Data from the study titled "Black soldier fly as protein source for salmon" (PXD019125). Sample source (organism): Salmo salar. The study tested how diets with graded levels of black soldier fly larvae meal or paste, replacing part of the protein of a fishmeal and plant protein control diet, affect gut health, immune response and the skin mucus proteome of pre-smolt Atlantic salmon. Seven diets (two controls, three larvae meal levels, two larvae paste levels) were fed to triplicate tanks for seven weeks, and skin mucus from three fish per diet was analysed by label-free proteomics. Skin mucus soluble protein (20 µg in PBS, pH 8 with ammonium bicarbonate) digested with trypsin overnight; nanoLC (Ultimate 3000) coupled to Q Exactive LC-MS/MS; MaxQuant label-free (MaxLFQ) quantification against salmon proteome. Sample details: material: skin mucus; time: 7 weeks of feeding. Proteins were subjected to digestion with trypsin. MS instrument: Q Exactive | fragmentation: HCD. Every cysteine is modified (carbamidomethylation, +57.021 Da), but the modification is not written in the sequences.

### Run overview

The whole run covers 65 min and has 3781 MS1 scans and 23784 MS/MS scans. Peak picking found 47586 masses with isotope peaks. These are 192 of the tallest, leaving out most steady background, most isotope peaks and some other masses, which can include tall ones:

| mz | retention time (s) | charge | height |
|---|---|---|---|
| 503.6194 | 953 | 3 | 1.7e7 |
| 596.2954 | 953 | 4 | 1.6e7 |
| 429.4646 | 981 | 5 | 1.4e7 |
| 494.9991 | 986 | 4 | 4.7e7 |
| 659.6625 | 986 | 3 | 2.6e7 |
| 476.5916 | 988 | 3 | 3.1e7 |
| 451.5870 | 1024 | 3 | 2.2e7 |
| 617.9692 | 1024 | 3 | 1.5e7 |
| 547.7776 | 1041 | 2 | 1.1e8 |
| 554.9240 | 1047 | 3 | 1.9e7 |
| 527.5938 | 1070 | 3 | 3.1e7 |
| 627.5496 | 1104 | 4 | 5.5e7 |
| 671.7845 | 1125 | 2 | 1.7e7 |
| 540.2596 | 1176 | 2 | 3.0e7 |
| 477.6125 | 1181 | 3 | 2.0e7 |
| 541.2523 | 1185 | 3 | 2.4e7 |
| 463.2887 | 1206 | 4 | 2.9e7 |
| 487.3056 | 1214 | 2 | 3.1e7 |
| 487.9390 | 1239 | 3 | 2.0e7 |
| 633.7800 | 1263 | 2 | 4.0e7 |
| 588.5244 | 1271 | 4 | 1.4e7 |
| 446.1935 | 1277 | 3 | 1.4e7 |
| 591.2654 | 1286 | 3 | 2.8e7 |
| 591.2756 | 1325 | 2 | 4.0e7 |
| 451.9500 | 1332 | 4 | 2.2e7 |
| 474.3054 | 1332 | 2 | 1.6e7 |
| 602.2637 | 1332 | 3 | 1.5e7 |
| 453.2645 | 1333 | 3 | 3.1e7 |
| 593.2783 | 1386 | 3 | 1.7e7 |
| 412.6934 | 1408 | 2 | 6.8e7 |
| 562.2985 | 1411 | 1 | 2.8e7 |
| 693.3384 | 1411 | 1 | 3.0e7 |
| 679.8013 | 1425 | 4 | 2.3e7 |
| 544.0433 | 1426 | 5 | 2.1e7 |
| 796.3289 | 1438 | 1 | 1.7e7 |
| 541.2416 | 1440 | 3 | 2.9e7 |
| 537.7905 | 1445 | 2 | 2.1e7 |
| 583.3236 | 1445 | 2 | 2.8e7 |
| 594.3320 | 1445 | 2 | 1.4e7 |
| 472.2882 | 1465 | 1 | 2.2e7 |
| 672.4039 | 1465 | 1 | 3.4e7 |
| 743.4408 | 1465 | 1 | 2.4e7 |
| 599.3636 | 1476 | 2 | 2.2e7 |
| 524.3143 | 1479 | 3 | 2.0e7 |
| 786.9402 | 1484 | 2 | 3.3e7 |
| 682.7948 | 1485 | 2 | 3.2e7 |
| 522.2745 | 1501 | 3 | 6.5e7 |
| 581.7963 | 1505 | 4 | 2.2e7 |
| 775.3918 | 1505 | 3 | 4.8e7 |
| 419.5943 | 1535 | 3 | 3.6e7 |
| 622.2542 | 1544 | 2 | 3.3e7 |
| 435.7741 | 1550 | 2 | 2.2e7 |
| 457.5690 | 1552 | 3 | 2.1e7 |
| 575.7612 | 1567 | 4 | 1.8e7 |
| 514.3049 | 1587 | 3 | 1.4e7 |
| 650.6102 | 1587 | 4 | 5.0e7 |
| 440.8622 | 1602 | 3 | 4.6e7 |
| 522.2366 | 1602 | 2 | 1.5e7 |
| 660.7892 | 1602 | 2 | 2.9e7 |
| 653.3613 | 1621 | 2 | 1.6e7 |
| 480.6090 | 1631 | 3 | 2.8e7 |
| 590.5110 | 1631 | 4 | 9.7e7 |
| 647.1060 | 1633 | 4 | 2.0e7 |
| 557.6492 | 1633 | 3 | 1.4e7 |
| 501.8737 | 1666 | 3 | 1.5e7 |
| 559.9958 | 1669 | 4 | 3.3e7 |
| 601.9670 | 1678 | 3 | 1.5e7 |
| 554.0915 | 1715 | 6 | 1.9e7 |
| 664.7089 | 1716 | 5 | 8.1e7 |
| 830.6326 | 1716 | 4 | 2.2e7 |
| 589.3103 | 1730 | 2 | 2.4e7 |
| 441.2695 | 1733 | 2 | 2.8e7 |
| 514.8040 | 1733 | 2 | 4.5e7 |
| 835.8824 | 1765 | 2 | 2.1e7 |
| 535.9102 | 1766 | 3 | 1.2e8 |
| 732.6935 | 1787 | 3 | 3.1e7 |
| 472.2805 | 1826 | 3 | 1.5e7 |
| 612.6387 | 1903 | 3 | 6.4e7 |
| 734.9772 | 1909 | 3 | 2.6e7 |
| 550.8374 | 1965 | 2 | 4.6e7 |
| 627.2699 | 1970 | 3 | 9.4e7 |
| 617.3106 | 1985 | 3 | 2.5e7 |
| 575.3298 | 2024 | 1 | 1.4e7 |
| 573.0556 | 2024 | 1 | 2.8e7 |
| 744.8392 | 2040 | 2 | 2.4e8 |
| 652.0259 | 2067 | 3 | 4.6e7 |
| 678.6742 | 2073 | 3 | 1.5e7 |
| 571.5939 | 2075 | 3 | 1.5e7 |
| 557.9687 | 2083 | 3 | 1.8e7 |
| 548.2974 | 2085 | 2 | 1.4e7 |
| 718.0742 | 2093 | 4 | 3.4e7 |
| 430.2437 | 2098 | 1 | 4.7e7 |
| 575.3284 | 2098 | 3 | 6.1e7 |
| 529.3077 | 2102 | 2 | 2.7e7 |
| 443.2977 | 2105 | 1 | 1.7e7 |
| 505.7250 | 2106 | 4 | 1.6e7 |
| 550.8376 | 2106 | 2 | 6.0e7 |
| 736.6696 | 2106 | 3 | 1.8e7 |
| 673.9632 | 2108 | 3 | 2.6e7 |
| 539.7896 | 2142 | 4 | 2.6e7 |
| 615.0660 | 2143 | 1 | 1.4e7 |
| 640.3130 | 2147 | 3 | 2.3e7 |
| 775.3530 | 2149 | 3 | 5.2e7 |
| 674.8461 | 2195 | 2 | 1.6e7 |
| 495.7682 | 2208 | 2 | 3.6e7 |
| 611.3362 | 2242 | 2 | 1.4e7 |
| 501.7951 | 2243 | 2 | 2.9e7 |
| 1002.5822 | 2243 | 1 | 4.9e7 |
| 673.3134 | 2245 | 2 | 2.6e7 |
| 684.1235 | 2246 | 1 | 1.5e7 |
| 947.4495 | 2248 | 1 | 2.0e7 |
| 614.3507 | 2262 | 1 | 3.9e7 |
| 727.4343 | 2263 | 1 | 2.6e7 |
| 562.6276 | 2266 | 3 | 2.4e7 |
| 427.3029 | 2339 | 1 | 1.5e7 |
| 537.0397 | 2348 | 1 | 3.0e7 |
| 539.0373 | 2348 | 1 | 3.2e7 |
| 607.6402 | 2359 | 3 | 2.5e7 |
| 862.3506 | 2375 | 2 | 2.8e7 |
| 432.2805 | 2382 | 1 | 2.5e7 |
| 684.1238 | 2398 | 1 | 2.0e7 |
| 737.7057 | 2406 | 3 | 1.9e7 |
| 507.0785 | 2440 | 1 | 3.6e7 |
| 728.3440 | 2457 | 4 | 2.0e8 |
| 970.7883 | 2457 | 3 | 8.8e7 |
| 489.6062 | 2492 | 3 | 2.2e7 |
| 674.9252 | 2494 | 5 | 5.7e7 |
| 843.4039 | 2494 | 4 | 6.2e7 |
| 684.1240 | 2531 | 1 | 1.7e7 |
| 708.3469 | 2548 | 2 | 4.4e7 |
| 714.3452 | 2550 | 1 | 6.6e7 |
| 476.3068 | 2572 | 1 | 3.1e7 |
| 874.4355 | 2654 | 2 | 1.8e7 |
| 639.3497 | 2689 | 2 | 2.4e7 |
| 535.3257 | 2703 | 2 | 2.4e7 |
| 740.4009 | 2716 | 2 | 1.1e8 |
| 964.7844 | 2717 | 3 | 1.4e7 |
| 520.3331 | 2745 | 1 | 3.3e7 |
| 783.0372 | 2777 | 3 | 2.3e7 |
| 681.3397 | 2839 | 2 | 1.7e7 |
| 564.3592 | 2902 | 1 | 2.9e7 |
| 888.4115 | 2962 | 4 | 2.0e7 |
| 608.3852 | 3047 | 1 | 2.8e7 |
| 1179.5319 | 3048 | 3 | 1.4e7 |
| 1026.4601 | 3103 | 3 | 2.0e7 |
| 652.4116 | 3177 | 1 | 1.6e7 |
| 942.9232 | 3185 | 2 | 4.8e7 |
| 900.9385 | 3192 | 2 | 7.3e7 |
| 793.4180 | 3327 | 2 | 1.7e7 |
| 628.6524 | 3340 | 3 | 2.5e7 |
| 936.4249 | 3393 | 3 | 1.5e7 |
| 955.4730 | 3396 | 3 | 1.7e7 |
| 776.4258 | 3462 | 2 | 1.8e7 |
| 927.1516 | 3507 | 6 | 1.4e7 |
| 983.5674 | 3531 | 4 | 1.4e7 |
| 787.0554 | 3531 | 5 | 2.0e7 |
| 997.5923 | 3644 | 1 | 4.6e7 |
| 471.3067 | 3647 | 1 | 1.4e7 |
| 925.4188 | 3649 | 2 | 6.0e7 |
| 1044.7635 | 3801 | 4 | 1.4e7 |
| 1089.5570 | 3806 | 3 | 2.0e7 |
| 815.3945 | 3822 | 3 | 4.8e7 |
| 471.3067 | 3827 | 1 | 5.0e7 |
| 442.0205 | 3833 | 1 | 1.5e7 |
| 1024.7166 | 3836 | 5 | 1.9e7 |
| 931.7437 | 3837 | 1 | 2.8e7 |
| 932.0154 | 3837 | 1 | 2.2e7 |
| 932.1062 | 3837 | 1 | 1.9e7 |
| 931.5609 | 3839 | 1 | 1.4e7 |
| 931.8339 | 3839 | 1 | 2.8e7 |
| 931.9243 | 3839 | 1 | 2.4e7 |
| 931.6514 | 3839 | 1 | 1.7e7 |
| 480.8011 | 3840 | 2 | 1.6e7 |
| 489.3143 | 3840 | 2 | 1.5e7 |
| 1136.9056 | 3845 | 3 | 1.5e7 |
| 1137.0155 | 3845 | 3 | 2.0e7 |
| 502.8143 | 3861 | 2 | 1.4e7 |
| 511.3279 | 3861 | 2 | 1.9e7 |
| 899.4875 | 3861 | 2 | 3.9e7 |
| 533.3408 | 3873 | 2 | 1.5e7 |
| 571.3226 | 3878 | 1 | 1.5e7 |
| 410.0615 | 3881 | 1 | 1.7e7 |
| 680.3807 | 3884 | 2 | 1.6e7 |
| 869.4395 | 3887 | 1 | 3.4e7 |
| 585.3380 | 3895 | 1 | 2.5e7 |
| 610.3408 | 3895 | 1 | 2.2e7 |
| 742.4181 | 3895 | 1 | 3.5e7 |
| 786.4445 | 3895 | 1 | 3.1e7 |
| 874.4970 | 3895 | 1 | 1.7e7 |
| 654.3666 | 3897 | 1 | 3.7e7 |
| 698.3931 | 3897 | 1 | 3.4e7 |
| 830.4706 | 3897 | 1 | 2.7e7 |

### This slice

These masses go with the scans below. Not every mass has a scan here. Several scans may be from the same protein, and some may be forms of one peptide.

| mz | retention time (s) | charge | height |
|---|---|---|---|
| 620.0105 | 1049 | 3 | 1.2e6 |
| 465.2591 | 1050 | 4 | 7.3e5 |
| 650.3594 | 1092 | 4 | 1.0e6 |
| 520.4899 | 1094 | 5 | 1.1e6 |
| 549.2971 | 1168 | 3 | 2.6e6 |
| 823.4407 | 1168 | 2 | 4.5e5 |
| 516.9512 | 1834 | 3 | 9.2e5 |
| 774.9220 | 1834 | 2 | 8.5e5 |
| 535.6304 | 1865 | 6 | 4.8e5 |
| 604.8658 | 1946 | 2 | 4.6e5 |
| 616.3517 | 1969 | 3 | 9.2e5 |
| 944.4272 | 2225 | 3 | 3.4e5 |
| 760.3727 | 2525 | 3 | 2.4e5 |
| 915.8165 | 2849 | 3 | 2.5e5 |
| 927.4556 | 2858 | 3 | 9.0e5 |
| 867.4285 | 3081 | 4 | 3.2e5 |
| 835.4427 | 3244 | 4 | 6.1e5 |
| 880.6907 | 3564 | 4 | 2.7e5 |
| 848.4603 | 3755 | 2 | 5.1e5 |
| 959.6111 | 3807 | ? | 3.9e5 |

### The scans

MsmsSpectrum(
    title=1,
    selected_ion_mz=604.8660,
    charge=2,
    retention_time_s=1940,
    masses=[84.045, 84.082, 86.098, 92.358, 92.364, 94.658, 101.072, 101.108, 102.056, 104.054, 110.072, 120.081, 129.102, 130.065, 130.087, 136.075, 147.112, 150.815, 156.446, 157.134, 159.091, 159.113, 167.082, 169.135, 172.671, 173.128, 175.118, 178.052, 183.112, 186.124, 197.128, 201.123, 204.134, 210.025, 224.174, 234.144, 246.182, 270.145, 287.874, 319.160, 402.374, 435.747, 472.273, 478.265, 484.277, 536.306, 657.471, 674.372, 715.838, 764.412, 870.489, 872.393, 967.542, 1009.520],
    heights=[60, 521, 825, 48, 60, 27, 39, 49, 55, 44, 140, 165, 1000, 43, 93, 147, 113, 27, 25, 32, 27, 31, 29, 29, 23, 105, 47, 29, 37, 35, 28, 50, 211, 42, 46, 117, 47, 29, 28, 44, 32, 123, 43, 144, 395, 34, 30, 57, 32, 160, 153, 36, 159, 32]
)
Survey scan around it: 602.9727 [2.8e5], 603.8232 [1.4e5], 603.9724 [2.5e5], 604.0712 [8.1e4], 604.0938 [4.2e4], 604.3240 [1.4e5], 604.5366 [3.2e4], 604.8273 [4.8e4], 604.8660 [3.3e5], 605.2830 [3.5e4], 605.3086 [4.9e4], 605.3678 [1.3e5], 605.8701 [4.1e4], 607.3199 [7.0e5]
Top hit: KLPPVLELDGK
Chance of being right: 99%
Peak annotations: 84.045 is Imm-E-H2O, 84.082 is Imm-K-NH3, 86.098 is Imm-L/I, 101.108 is a1, 102.056 is Imm-E, 129.102 is y1-H2O, 130.087 is y1-NH3, 147.112 is y1, 186.124 is y2-H2O, 204.134 is y2, 224.174 is b2-H2O, 319.160 is y3, 435.747 is y8++, 484.277 is y9++, 536.306 is int. PPVLE, 674.372 is y6, 870.489 is y8, 967.542 is y9

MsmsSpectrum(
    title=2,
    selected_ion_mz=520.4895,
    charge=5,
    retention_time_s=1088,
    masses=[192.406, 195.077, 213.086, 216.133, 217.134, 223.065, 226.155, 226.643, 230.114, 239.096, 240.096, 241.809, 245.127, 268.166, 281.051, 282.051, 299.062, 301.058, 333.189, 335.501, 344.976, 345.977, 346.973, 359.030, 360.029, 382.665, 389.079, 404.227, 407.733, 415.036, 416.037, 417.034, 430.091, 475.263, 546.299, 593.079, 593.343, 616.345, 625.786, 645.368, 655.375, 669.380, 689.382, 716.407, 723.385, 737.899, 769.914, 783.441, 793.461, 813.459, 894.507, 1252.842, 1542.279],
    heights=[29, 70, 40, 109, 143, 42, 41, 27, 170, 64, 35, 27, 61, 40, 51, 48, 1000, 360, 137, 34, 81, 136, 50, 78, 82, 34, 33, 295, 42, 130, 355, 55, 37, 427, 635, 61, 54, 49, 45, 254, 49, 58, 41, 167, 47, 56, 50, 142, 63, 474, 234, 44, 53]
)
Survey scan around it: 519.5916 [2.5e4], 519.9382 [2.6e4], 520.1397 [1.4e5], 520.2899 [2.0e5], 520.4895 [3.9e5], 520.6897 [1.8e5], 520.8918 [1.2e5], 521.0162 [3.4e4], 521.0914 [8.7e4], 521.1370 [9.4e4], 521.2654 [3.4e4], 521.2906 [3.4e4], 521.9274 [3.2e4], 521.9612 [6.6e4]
Top hit: TQTGPVRTGPKPFTTSKPAVAAAASR picked at isotope +1
Chance of being right: 90%
Peak annotations: 213.086 is b2-NH3, 216.133 is int. SK, 226.155 is int. PK, 230.114 is b2, 245.127 is y2-NH3, 268.166 is int. PAV, 333.189 is y3, 404.227 is y4, 475.263 is y5, 546.299 is y6, 645.368 is y7, 689.382 is y14++, 716.407 is y8, 723.385 is b7-NH3, 737.899 is y15++, 813.459 is y9

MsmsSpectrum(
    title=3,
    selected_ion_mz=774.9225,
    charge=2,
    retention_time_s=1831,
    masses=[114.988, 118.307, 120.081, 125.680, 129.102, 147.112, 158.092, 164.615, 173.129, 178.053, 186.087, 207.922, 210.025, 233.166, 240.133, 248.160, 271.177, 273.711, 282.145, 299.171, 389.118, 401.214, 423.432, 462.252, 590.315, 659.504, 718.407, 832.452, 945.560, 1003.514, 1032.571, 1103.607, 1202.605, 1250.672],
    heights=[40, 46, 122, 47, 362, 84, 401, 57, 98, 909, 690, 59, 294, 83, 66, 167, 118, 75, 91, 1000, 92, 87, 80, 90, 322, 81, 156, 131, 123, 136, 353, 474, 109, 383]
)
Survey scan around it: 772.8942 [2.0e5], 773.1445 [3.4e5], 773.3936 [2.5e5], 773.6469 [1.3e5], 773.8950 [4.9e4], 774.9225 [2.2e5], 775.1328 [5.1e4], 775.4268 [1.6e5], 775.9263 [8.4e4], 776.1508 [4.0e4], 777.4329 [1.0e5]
Top hit: NALFASLNKGADVTK
Chance of being right: 99%
Peak annotations: 120.081 is Imm-F, 129.102 is y1-H2O, 147.112 is y1, 158.092 is a2, 186.087 is b2, 248.160 is y2, 271.177 is a3, 282.145 is b3-NH3, 299.171 is b3, 462.252 is y4, 590.315 is y6, 718.407 is y7, 832.452 is y8, 1032.571 is y10, 1103.607 is y11, 1202.605 is b12, 1250.672 is y12

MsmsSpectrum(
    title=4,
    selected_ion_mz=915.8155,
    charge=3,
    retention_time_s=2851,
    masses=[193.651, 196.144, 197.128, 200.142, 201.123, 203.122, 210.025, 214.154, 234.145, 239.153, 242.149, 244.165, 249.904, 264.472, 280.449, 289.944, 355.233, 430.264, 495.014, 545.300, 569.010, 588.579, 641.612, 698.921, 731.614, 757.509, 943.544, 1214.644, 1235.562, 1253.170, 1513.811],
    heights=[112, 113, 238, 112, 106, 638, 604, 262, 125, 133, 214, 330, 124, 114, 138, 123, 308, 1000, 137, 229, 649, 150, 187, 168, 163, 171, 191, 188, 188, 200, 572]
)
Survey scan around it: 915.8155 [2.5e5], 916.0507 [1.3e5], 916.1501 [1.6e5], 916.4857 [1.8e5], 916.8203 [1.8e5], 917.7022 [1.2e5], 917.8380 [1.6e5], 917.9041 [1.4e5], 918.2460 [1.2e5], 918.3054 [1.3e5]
Top hit: QLLVTSSCSQKPSDASLTALLDPVSK
Chance of being right: 90%
Peak annotations: 214.154 is a2, 234.145 is y2, 242.149 is b2, 355.233 is b3, 430.264 is y4, 545.300 is y5, 943.544 is y9, 1214.644 is b11-H2O, 1513.811 is y15

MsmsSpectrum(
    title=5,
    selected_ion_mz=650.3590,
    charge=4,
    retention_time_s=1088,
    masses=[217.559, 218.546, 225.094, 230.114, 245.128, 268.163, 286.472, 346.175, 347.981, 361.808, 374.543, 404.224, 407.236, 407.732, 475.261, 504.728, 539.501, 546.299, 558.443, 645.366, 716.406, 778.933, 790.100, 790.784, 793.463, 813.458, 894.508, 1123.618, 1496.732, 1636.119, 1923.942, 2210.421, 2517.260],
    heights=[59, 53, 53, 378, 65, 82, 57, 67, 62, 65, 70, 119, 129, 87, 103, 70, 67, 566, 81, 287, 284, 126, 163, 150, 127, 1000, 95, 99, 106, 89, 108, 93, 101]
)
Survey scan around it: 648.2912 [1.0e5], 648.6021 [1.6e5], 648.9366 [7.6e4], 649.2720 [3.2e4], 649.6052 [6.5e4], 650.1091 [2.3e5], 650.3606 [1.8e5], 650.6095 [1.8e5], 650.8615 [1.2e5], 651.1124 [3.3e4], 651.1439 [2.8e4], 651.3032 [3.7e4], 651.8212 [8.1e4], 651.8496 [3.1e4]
Top hit: TQTGPVRTGPKPFTTSKPAVAAAASR picked at isotope +1
Chance of being right: 90%
Peak annotations: 230.114 is b2, 245.128 is y2-NH3, 268.163 is int. PAV, 346.175 is int. PFT, 404.224 is y4, 407.236 is y9++, 475.261 is y5, 546.299 is y6, 645.366 is y7, 716.406 is y8, 790.100 is y24+++, 813.458 is y9, 1123.618 is b11

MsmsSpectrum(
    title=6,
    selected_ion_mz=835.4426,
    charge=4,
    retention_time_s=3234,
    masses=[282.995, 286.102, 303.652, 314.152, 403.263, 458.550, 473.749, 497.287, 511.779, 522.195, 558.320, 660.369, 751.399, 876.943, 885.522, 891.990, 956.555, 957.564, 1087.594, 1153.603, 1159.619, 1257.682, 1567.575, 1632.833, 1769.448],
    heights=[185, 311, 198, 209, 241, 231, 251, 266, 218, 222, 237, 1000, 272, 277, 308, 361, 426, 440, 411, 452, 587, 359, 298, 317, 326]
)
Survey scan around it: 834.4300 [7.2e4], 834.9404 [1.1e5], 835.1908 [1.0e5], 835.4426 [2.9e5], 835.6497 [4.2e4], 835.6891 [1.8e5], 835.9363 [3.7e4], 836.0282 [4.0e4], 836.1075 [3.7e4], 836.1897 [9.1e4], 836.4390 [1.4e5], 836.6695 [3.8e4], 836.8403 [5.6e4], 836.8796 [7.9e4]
Top hit: SSPLFNHLSAVSESVPALGWVAMAPKPGPYVK picked at isotope +2
Chance of being right: 60%
Peak annotations: 660.369 is y6, 885.522 is y8, 956.555 is y9, 957.564 is y9 iso1, 1087.594 is y10, 1153.603 is b11, 1257.682 is y12

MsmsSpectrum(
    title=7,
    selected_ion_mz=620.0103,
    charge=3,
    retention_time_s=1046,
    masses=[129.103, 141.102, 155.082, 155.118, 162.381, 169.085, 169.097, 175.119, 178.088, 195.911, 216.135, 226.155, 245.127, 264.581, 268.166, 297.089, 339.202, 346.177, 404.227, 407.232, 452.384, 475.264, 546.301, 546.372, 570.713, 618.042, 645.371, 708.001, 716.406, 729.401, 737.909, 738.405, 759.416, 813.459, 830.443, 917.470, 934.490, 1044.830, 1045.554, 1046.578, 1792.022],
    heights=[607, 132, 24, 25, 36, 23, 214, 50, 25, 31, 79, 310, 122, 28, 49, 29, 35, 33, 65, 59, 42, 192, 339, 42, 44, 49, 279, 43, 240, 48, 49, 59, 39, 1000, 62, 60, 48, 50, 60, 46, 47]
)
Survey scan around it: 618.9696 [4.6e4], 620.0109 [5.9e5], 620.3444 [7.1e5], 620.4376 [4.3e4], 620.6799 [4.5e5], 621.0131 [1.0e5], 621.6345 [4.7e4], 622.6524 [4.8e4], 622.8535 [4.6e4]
Top hit: TGPKPFTTSKPAVAAAASR
Chance of being right: 99%
Peak annotations: 141.102 is int. PA-CO, 155.082 is int. GP, 169.097 is int. PA, 175.119 is y1, 216.135 is int. SK, 226.155 is int. PK, 245.127 is y2-NH3, 268.166 is int. PAV, 339.202 is int. PAVA, 346.177 is int. PFT, 404.227 is y4, 407.232 is y9++, 475.264 is y5, 546.301 is y6, 645.371 is y7, 716.406 is y8, 729.401 is b7, 737.909 is y15++, 738.405 is y15++ iso1, 813.459 is y9, 830.443 is b8, 917.470 is b9, 1045.554 is b10

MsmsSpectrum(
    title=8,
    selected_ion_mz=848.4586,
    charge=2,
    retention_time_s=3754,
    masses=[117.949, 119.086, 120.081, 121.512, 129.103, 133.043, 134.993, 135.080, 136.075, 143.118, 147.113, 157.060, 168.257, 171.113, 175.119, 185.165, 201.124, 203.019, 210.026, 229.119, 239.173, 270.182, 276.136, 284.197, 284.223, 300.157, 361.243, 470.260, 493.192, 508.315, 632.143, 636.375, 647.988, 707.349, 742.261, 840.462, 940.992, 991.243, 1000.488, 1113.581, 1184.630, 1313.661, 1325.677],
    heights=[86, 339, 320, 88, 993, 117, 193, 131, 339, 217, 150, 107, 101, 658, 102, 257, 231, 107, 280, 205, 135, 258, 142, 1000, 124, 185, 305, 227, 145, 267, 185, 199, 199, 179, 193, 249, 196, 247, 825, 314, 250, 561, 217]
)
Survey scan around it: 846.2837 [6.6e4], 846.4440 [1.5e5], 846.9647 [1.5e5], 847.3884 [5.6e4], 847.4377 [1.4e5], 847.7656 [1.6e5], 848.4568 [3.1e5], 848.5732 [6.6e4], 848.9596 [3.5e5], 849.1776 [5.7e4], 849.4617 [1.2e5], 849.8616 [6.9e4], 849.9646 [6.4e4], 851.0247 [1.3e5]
Top hit: IGLVEALCGFQFTLK
Chance of being right: 99%
Peak annotations: 120.081 is Imm-F, 129.103 is y1-H2O, 133.043 is Imm-C(cam), 143.118 is a2, 147.113 is y1, 171.113 is b2, 201.124 is int. VE-CO, 229.119 is int. VE, 270.182 is int. GLV, 276.136 is int. FQ, 284.197 is b3, 300.157 is int. VEA, 361.243 is y3, 493.192 is int. CGFQ, 508.315 is y4, 636.375 is y5, 840.462 is y7, 1000.488 is y8, 1113.581 is y9, 1184.630 is y10, 1313.661 is y11

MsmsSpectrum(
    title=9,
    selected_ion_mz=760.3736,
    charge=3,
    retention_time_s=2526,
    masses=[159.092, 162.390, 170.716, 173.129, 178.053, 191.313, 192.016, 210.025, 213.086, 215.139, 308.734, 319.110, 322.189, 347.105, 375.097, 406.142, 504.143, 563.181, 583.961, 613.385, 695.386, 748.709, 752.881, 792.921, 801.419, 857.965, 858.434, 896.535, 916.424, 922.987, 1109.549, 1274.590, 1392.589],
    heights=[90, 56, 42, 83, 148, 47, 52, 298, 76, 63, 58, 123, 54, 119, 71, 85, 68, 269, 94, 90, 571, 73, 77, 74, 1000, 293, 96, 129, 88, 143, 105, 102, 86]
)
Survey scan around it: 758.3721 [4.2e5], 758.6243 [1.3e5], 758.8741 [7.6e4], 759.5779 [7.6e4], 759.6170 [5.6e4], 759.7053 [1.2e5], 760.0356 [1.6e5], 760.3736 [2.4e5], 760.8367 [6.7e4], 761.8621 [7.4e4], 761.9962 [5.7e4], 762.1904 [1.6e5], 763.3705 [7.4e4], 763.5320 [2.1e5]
Top hit: not identified

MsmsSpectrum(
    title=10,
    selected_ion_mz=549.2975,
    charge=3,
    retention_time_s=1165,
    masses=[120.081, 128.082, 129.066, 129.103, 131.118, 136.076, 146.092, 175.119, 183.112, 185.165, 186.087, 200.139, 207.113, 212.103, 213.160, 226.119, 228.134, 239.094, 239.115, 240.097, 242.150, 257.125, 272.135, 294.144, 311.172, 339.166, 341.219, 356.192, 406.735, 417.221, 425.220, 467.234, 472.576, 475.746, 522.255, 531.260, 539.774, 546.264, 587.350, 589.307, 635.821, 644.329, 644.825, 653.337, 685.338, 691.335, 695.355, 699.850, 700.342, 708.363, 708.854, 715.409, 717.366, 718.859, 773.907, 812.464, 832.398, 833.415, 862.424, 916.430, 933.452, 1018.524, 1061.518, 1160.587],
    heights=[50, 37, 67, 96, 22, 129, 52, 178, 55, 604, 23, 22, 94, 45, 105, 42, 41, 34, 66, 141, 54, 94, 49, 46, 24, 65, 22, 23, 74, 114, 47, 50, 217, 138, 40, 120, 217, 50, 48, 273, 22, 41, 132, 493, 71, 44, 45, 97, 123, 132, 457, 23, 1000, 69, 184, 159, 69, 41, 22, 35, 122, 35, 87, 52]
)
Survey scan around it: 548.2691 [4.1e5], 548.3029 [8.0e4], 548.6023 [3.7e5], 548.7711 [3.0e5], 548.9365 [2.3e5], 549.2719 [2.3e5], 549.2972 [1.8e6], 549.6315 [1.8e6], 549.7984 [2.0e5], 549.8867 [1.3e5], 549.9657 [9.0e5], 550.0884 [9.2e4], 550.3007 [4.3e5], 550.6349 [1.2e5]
Top hit: VIQQVQTFREQNR
Chance of being right: 99%
Peak annotations: 120.081 is Imm-F, 175.119 is y1, 185.165 is a2, 200.139 is int. QV-CO, 213.160 is b2, 228.134 is int. QV, 242.150 is int. IQ, 257.125 is int. QQ, 272.135 is y2-NH3, 341.219 is b3, 356.192 is int. QQV, 417.221 is y3, 425.220 is y6++, 467.234 is y7-NH3++, 475.746 is y7++, 531.260 is y8-NH3++, 539.774 is y8++, 546.264 is y4, 589.307 is y9++, 644.329 is y10-H2O++, 644.825 is y10-NH3++, 653.337 is y10++, 685.338 is y5-NH3, 708.363 is y11-H2O++, 708.854 is y11-NH3++, 717.366 is y11++, 773.907 is y12++, 832.398 is y6-NH3, 933.452 is y7-NH3, 1061.518 is y8-NH3, 1160.587 is y9-NH3

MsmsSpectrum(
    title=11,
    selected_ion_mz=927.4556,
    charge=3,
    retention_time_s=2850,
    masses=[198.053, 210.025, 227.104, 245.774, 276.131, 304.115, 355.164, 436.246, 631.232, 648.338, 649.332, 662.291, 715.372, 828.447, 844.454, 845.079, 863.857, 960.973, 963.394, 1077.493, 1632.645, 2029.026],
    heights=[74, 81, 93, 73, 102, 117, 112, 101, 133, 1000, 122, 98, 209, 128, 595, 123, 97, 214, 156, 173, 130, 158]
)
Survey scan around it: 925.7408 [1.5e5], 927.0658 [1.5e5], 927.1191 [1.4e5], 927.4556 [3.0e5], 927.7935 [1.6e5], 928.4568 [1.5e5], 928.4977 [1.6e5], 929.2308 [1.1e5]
Top hit: SSEMNVLVPGKDGDYTEIPVPEQFK picked at isotope +1
Chance of being right: 60%
Peak annotations: 227.104 is int. PE, 304.115 is b3, 631.232 is b6-NH3, 648.338 is y5, 844.454 is y7

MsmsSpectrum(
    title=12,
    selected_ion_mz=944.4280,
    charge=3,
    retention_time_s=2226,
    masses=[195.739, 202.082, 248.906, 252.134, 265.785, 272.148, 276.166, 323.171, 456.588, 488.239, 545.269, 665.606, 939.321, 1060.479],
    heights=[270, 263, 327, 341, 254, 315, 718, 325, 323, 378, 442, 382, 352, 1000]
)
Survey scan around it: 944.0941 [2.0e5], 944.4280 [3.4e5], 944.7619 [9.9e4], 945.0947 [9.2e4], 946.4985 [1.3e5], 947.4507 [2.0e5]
Top hit: AGPPPPGPPPPPMDFSGSSGGSGEQGPDTR picked at isotope +1
Chance of being right: 60%
Peak annotations: 202.082 is int. SGG, 252.134 is int. GPP, 276.166 is y2, 323.171 is b4, 488.239 is y4, 545.269 is y5, 1060.479 is y11

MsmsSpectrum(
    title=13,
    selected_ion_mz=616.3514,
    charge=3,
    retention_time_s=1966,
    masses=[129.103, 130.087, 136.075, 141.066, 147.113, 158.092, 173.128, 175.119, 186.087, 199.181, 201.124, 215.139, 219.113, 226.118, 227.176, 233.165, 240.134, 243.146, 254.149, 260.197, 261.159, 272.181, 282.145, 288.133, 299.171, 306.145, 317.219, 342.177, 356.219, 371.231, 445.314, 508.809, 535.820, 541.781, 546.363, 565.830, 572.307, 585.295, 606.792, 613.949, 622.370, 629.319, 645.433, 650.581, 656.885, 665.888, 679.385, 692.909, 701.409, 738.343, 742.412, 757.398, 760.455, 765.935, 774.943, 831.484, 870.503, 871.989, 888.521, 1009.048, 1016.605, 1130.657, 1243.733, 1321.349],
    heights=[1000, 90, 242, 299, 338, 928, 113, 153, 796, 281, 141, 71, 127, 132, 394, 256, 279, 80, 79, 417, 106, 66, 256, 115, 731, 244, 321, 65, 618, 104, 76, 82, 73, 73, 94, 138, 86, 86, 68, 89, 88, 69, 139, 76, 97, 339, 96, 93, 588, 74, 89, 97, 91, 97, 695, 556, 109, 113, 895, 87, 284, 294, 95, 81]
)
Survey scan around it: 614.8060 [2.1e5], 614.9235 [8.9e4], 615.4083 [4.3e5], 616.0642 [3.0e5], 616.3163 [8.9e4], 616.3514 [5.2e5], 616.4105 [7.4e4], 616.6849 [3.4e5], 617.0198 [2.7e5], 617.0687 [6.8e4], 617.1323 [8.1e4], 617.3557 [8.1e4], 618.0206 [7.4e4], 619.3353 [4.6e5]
Compared with scan 3, the neutral mass is about 298.20 Da heavier. Shared peaks include scan 3's b2, b3 and y1. Shifted by that mass: scan 3's y2 to 546.363 (y5 here), y4 to 760.455 (y7 here), y6 to 888.521 (y9 here), y7 to 1016.605 (y10 here), y8 to 1130.657 (y11 here).
Top hit: NALFASLNKGADVTKGLK
Chance of being right: 99%
Peak annotations: 129.103 is y1-H2O, 130.087 is y1-NH3, 147.113 is y1, 158.092 is a2, 173.128 is int. SL-CO, 186.087 is b2, 201.124 is int. SL, 219.113 is int. FA, 233.165 is int. LF-CO, 243.146 is int. NK, 260.197 is y2, 261.159 is int. LF, 282.145 is b3-NH3, 288.133 is int. FAS-H2O, 299.171 is b3, 306.145 is int. FAS, 317.219 is y3, 445.314 is y4, 508.809 is y10++, 546.363 is y5, 565.830 is y11++, 622.370 is y12++, 645.433 is y6, 656.885 is y13-H2O++, 665.888 is y13++, 701.409 is y14++, 757.398 is b15-NH3++, 760.455 is y7, 765.935 is y15-H2O++, 774.943 is y15++, 831.484 is y8, 870.503 is y9-H2O, 888.521 is y9, 1016.605 is y10, 1130.657 is y11, 1243.733 is y12

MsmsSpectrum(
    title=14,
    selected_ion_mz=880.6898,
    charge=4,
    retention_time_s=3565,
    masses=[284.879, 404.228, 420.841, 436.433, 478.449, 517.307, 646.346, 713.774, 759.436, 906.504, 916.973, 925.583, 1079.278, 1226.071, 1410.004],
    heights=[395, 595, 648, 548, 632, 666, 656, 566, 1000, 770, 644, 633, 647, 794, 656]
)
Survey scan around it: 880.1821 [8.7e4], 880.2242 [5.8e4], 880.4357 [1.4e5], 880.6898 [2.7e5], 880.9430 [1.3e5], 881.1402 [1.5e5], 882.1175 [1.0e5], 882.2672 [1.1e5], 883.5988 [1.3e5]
Top hit: FKAGHLEFIDITGRSDMSSLQDYFLEITGAR picked at isotope +2
Chance of being right: 55%
Peak annotations: 404.228 is b4, 517.307 is y5, 646.346 is y6, 759.436 is y7, 906.504 is y8

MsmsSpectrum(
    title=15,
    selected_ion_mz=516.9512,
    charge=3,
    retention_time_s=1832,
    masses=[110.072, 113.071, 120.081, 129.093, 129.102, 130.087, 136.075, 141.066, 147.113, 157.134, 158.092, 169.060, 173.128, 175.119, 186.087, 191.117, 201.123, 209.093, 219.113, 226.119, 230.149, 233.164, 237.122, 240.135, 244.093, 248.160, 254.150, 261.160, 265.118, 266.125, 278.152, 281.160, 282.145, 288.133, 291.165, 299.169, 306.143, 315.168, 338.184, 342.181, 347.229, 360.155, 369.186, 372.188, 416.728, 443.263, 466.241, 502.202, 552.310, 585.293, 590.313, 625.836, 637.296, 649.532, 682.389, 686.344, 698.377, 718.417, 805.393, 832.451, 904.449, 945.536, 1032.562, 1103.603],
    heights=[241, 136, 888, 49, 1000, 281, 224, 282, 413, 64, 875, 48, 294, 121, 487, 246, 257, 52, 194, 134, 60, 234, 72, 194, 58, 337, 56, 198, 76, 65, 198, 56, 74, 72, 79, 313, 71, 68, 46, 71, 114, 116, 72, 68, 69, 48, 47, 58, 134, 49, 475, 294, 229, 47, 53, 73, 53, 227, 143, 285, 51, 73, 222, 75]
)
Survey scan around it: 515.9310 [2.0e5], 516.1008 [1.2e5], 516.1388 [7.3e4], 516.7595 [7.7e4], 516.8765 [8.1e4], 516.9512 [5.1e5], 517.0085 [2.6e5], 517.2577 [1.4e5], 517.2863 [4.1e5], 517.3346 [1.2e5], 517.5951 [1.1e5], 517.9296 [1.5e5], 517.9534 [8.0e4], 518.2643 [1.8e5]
Same neutral mass as scan 3, at another charge and at about the same time. The peaks in common include that scan's b3, y1, y2, y6, y7, y8, y10 and y11.
Top hit: NALFASLNKGADVTK
Chance of being right: 99%
Peak annotations: 120.081 is Imm-F, 129.102 is y1-H2O, 130.087 is y1-NH3, 147.113 is y1, 158.092 is a2, 169.060 is b2-NH3, 173.128 is int. SL-CO, 186.087 is b2, 191.117 is int. FA-CO, 201.123 is int. SL, 219.113 is int. FA, 230.149 is y2-H2O, 233.164 is int. LF-CO, 244.093 is int. GAD, 248.160 is y2, 261.160 is int. LF, 281.160 is b3-H2O, 282.145 is b3-NH3, 288.133 is int. FAS-H2O, 299.169 is b3, 306.143 is int. FAS, 315.168 is int. SLN, 347.229 is y3, 372.188 is int. KGAD, 416.728 is y8++, 443.263 is int. SLNK, 552.310 is y11++, 590.313 is y6, 625.836 is y12++, 682.389 is y13++, 718.417 is y7, 832.451 is y8, 945.536 is y9, 1032.562 is y10, 1103.603 is y11

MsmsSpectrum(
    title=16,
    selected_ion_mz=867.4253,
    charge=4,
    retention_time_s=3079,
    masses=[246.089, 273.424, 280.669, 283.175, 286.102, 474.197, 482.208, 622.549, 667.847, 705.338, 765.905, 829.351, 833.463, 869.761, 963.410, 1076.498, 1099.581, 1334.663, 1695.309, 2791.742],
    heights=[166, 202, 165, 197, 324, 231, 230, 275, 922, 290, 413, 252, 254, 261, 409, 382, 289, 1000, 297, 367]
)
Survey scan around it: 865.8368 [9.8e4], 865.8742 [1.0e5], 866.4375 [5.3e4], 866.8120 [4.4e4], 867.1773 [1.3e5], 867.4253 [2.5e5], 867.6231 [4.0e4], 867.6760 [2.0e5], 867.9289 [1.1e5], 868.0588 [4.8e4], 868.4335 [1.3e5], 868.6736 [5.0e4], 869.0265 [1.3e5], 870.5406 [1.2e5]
Top hit: SSEMNVLVPGKDGDYTEIPVPEQFKTVWDGK picked at isotope +1
Chance of being right: 40%
Other candidates: SSEMN[Deamidated]VLVPGKDGDYTEIPVPEQFKTVWDGK (prob. 20%)
Either deamidation, or the instrument picked a heavier isotope.
Peak annotations, assuming the first: 246.089 is int. MN, 283.175 is int. PGK, 286.102 is b3-H2O, 667.847 is y11++, 765.905 is y13++, 833.463 is y7, 1334.663 is y11

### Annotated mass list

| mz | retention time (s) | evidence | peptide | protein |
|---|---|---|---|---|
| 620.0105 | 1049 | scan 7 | TGPKPFTTSKPAVAAAASR | CAP1 |
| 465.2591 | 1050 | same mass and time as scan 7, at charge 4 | TGPKPFTTSKPAVAAAASR | CAP1 |
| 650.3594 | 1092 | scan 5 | TQTGPVRTGPKPFTTSKPAVAAAASR picked at isotope +1 | CAP1 |
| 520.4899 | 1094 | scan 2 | TQTGPVRTGPKPFTTSKPAVAAAASR picked at isotope +1 | CAP1 |
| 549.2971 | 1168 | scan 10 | VIQQVQTFREQNR | CAP1 |
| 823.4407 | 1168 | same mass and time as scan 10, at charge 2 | VIQQVQTFREQNR | CAP1 |
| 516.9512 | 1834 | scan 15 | NALFASLNKGADVTK | CAP1 |
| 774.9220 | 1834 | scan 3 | NALFASLNKGADVTK | CAP1 |
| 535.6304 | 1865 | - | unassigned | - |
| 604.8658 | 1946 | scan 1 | KLPPVLELDGK | CAP1 |
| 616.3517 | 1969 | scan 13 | NALFASLNKGADVTKGLK | CAP1 |
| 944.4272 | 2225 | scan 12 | AGPPPPGPPPPPMDFSGSSGGSGEQGPDTR picked at isotope +1 (uncertain) | CAP1, if the peptide is right |
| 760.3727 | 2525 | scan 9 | unassigned | - |
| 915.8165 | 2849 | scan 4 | QLLVTSSCSQKPSDASLTALLDPVSK | a variant or close relative of CAP1 |
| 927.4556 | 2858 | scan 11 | SSEMNVLVPGKDGDYTEIPVPEQFK picked at isotope +1 (uncertain) | CAP1, if the peptide is right |
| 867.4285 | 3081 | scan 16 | SSEMNVLVPGKDGDYTEIPVPEQFKTVWDGK picked at isotope +1 (only a guess) | CAP1, if the peptide is right |
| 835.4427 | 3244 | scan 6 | SSPLFNHLSAVSESVPALGWVAMAPKPGPYVK picked at isotope +2 (uncertain) | CAP1, if the peptide is right |
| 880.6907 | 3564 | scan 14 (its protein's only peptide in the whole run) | FKAGHLEFIDITGRSDMSSLQDYFLEITGAR picked at isotope +2 (uncertain) | glrx, if the peptide is right (rests on one peptide) |
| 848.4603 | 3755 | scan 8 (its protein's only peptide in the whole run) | IGLVEALCGFQFTLK | DnaJ homolog subfamily A member 2 (A0A1S3KUJ1) (rests on one peptide) |
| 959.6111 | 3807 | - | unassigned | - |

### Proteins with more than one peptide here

- Scans 1, 2, 3, 4, 5, 7, 10, 13 and 15: 7 peptides of Adenylyl cyclase-associated protein (CAP1, B5X2E1) or of its close relatives. Scans 6, 11, 12 and 16 may belong here too.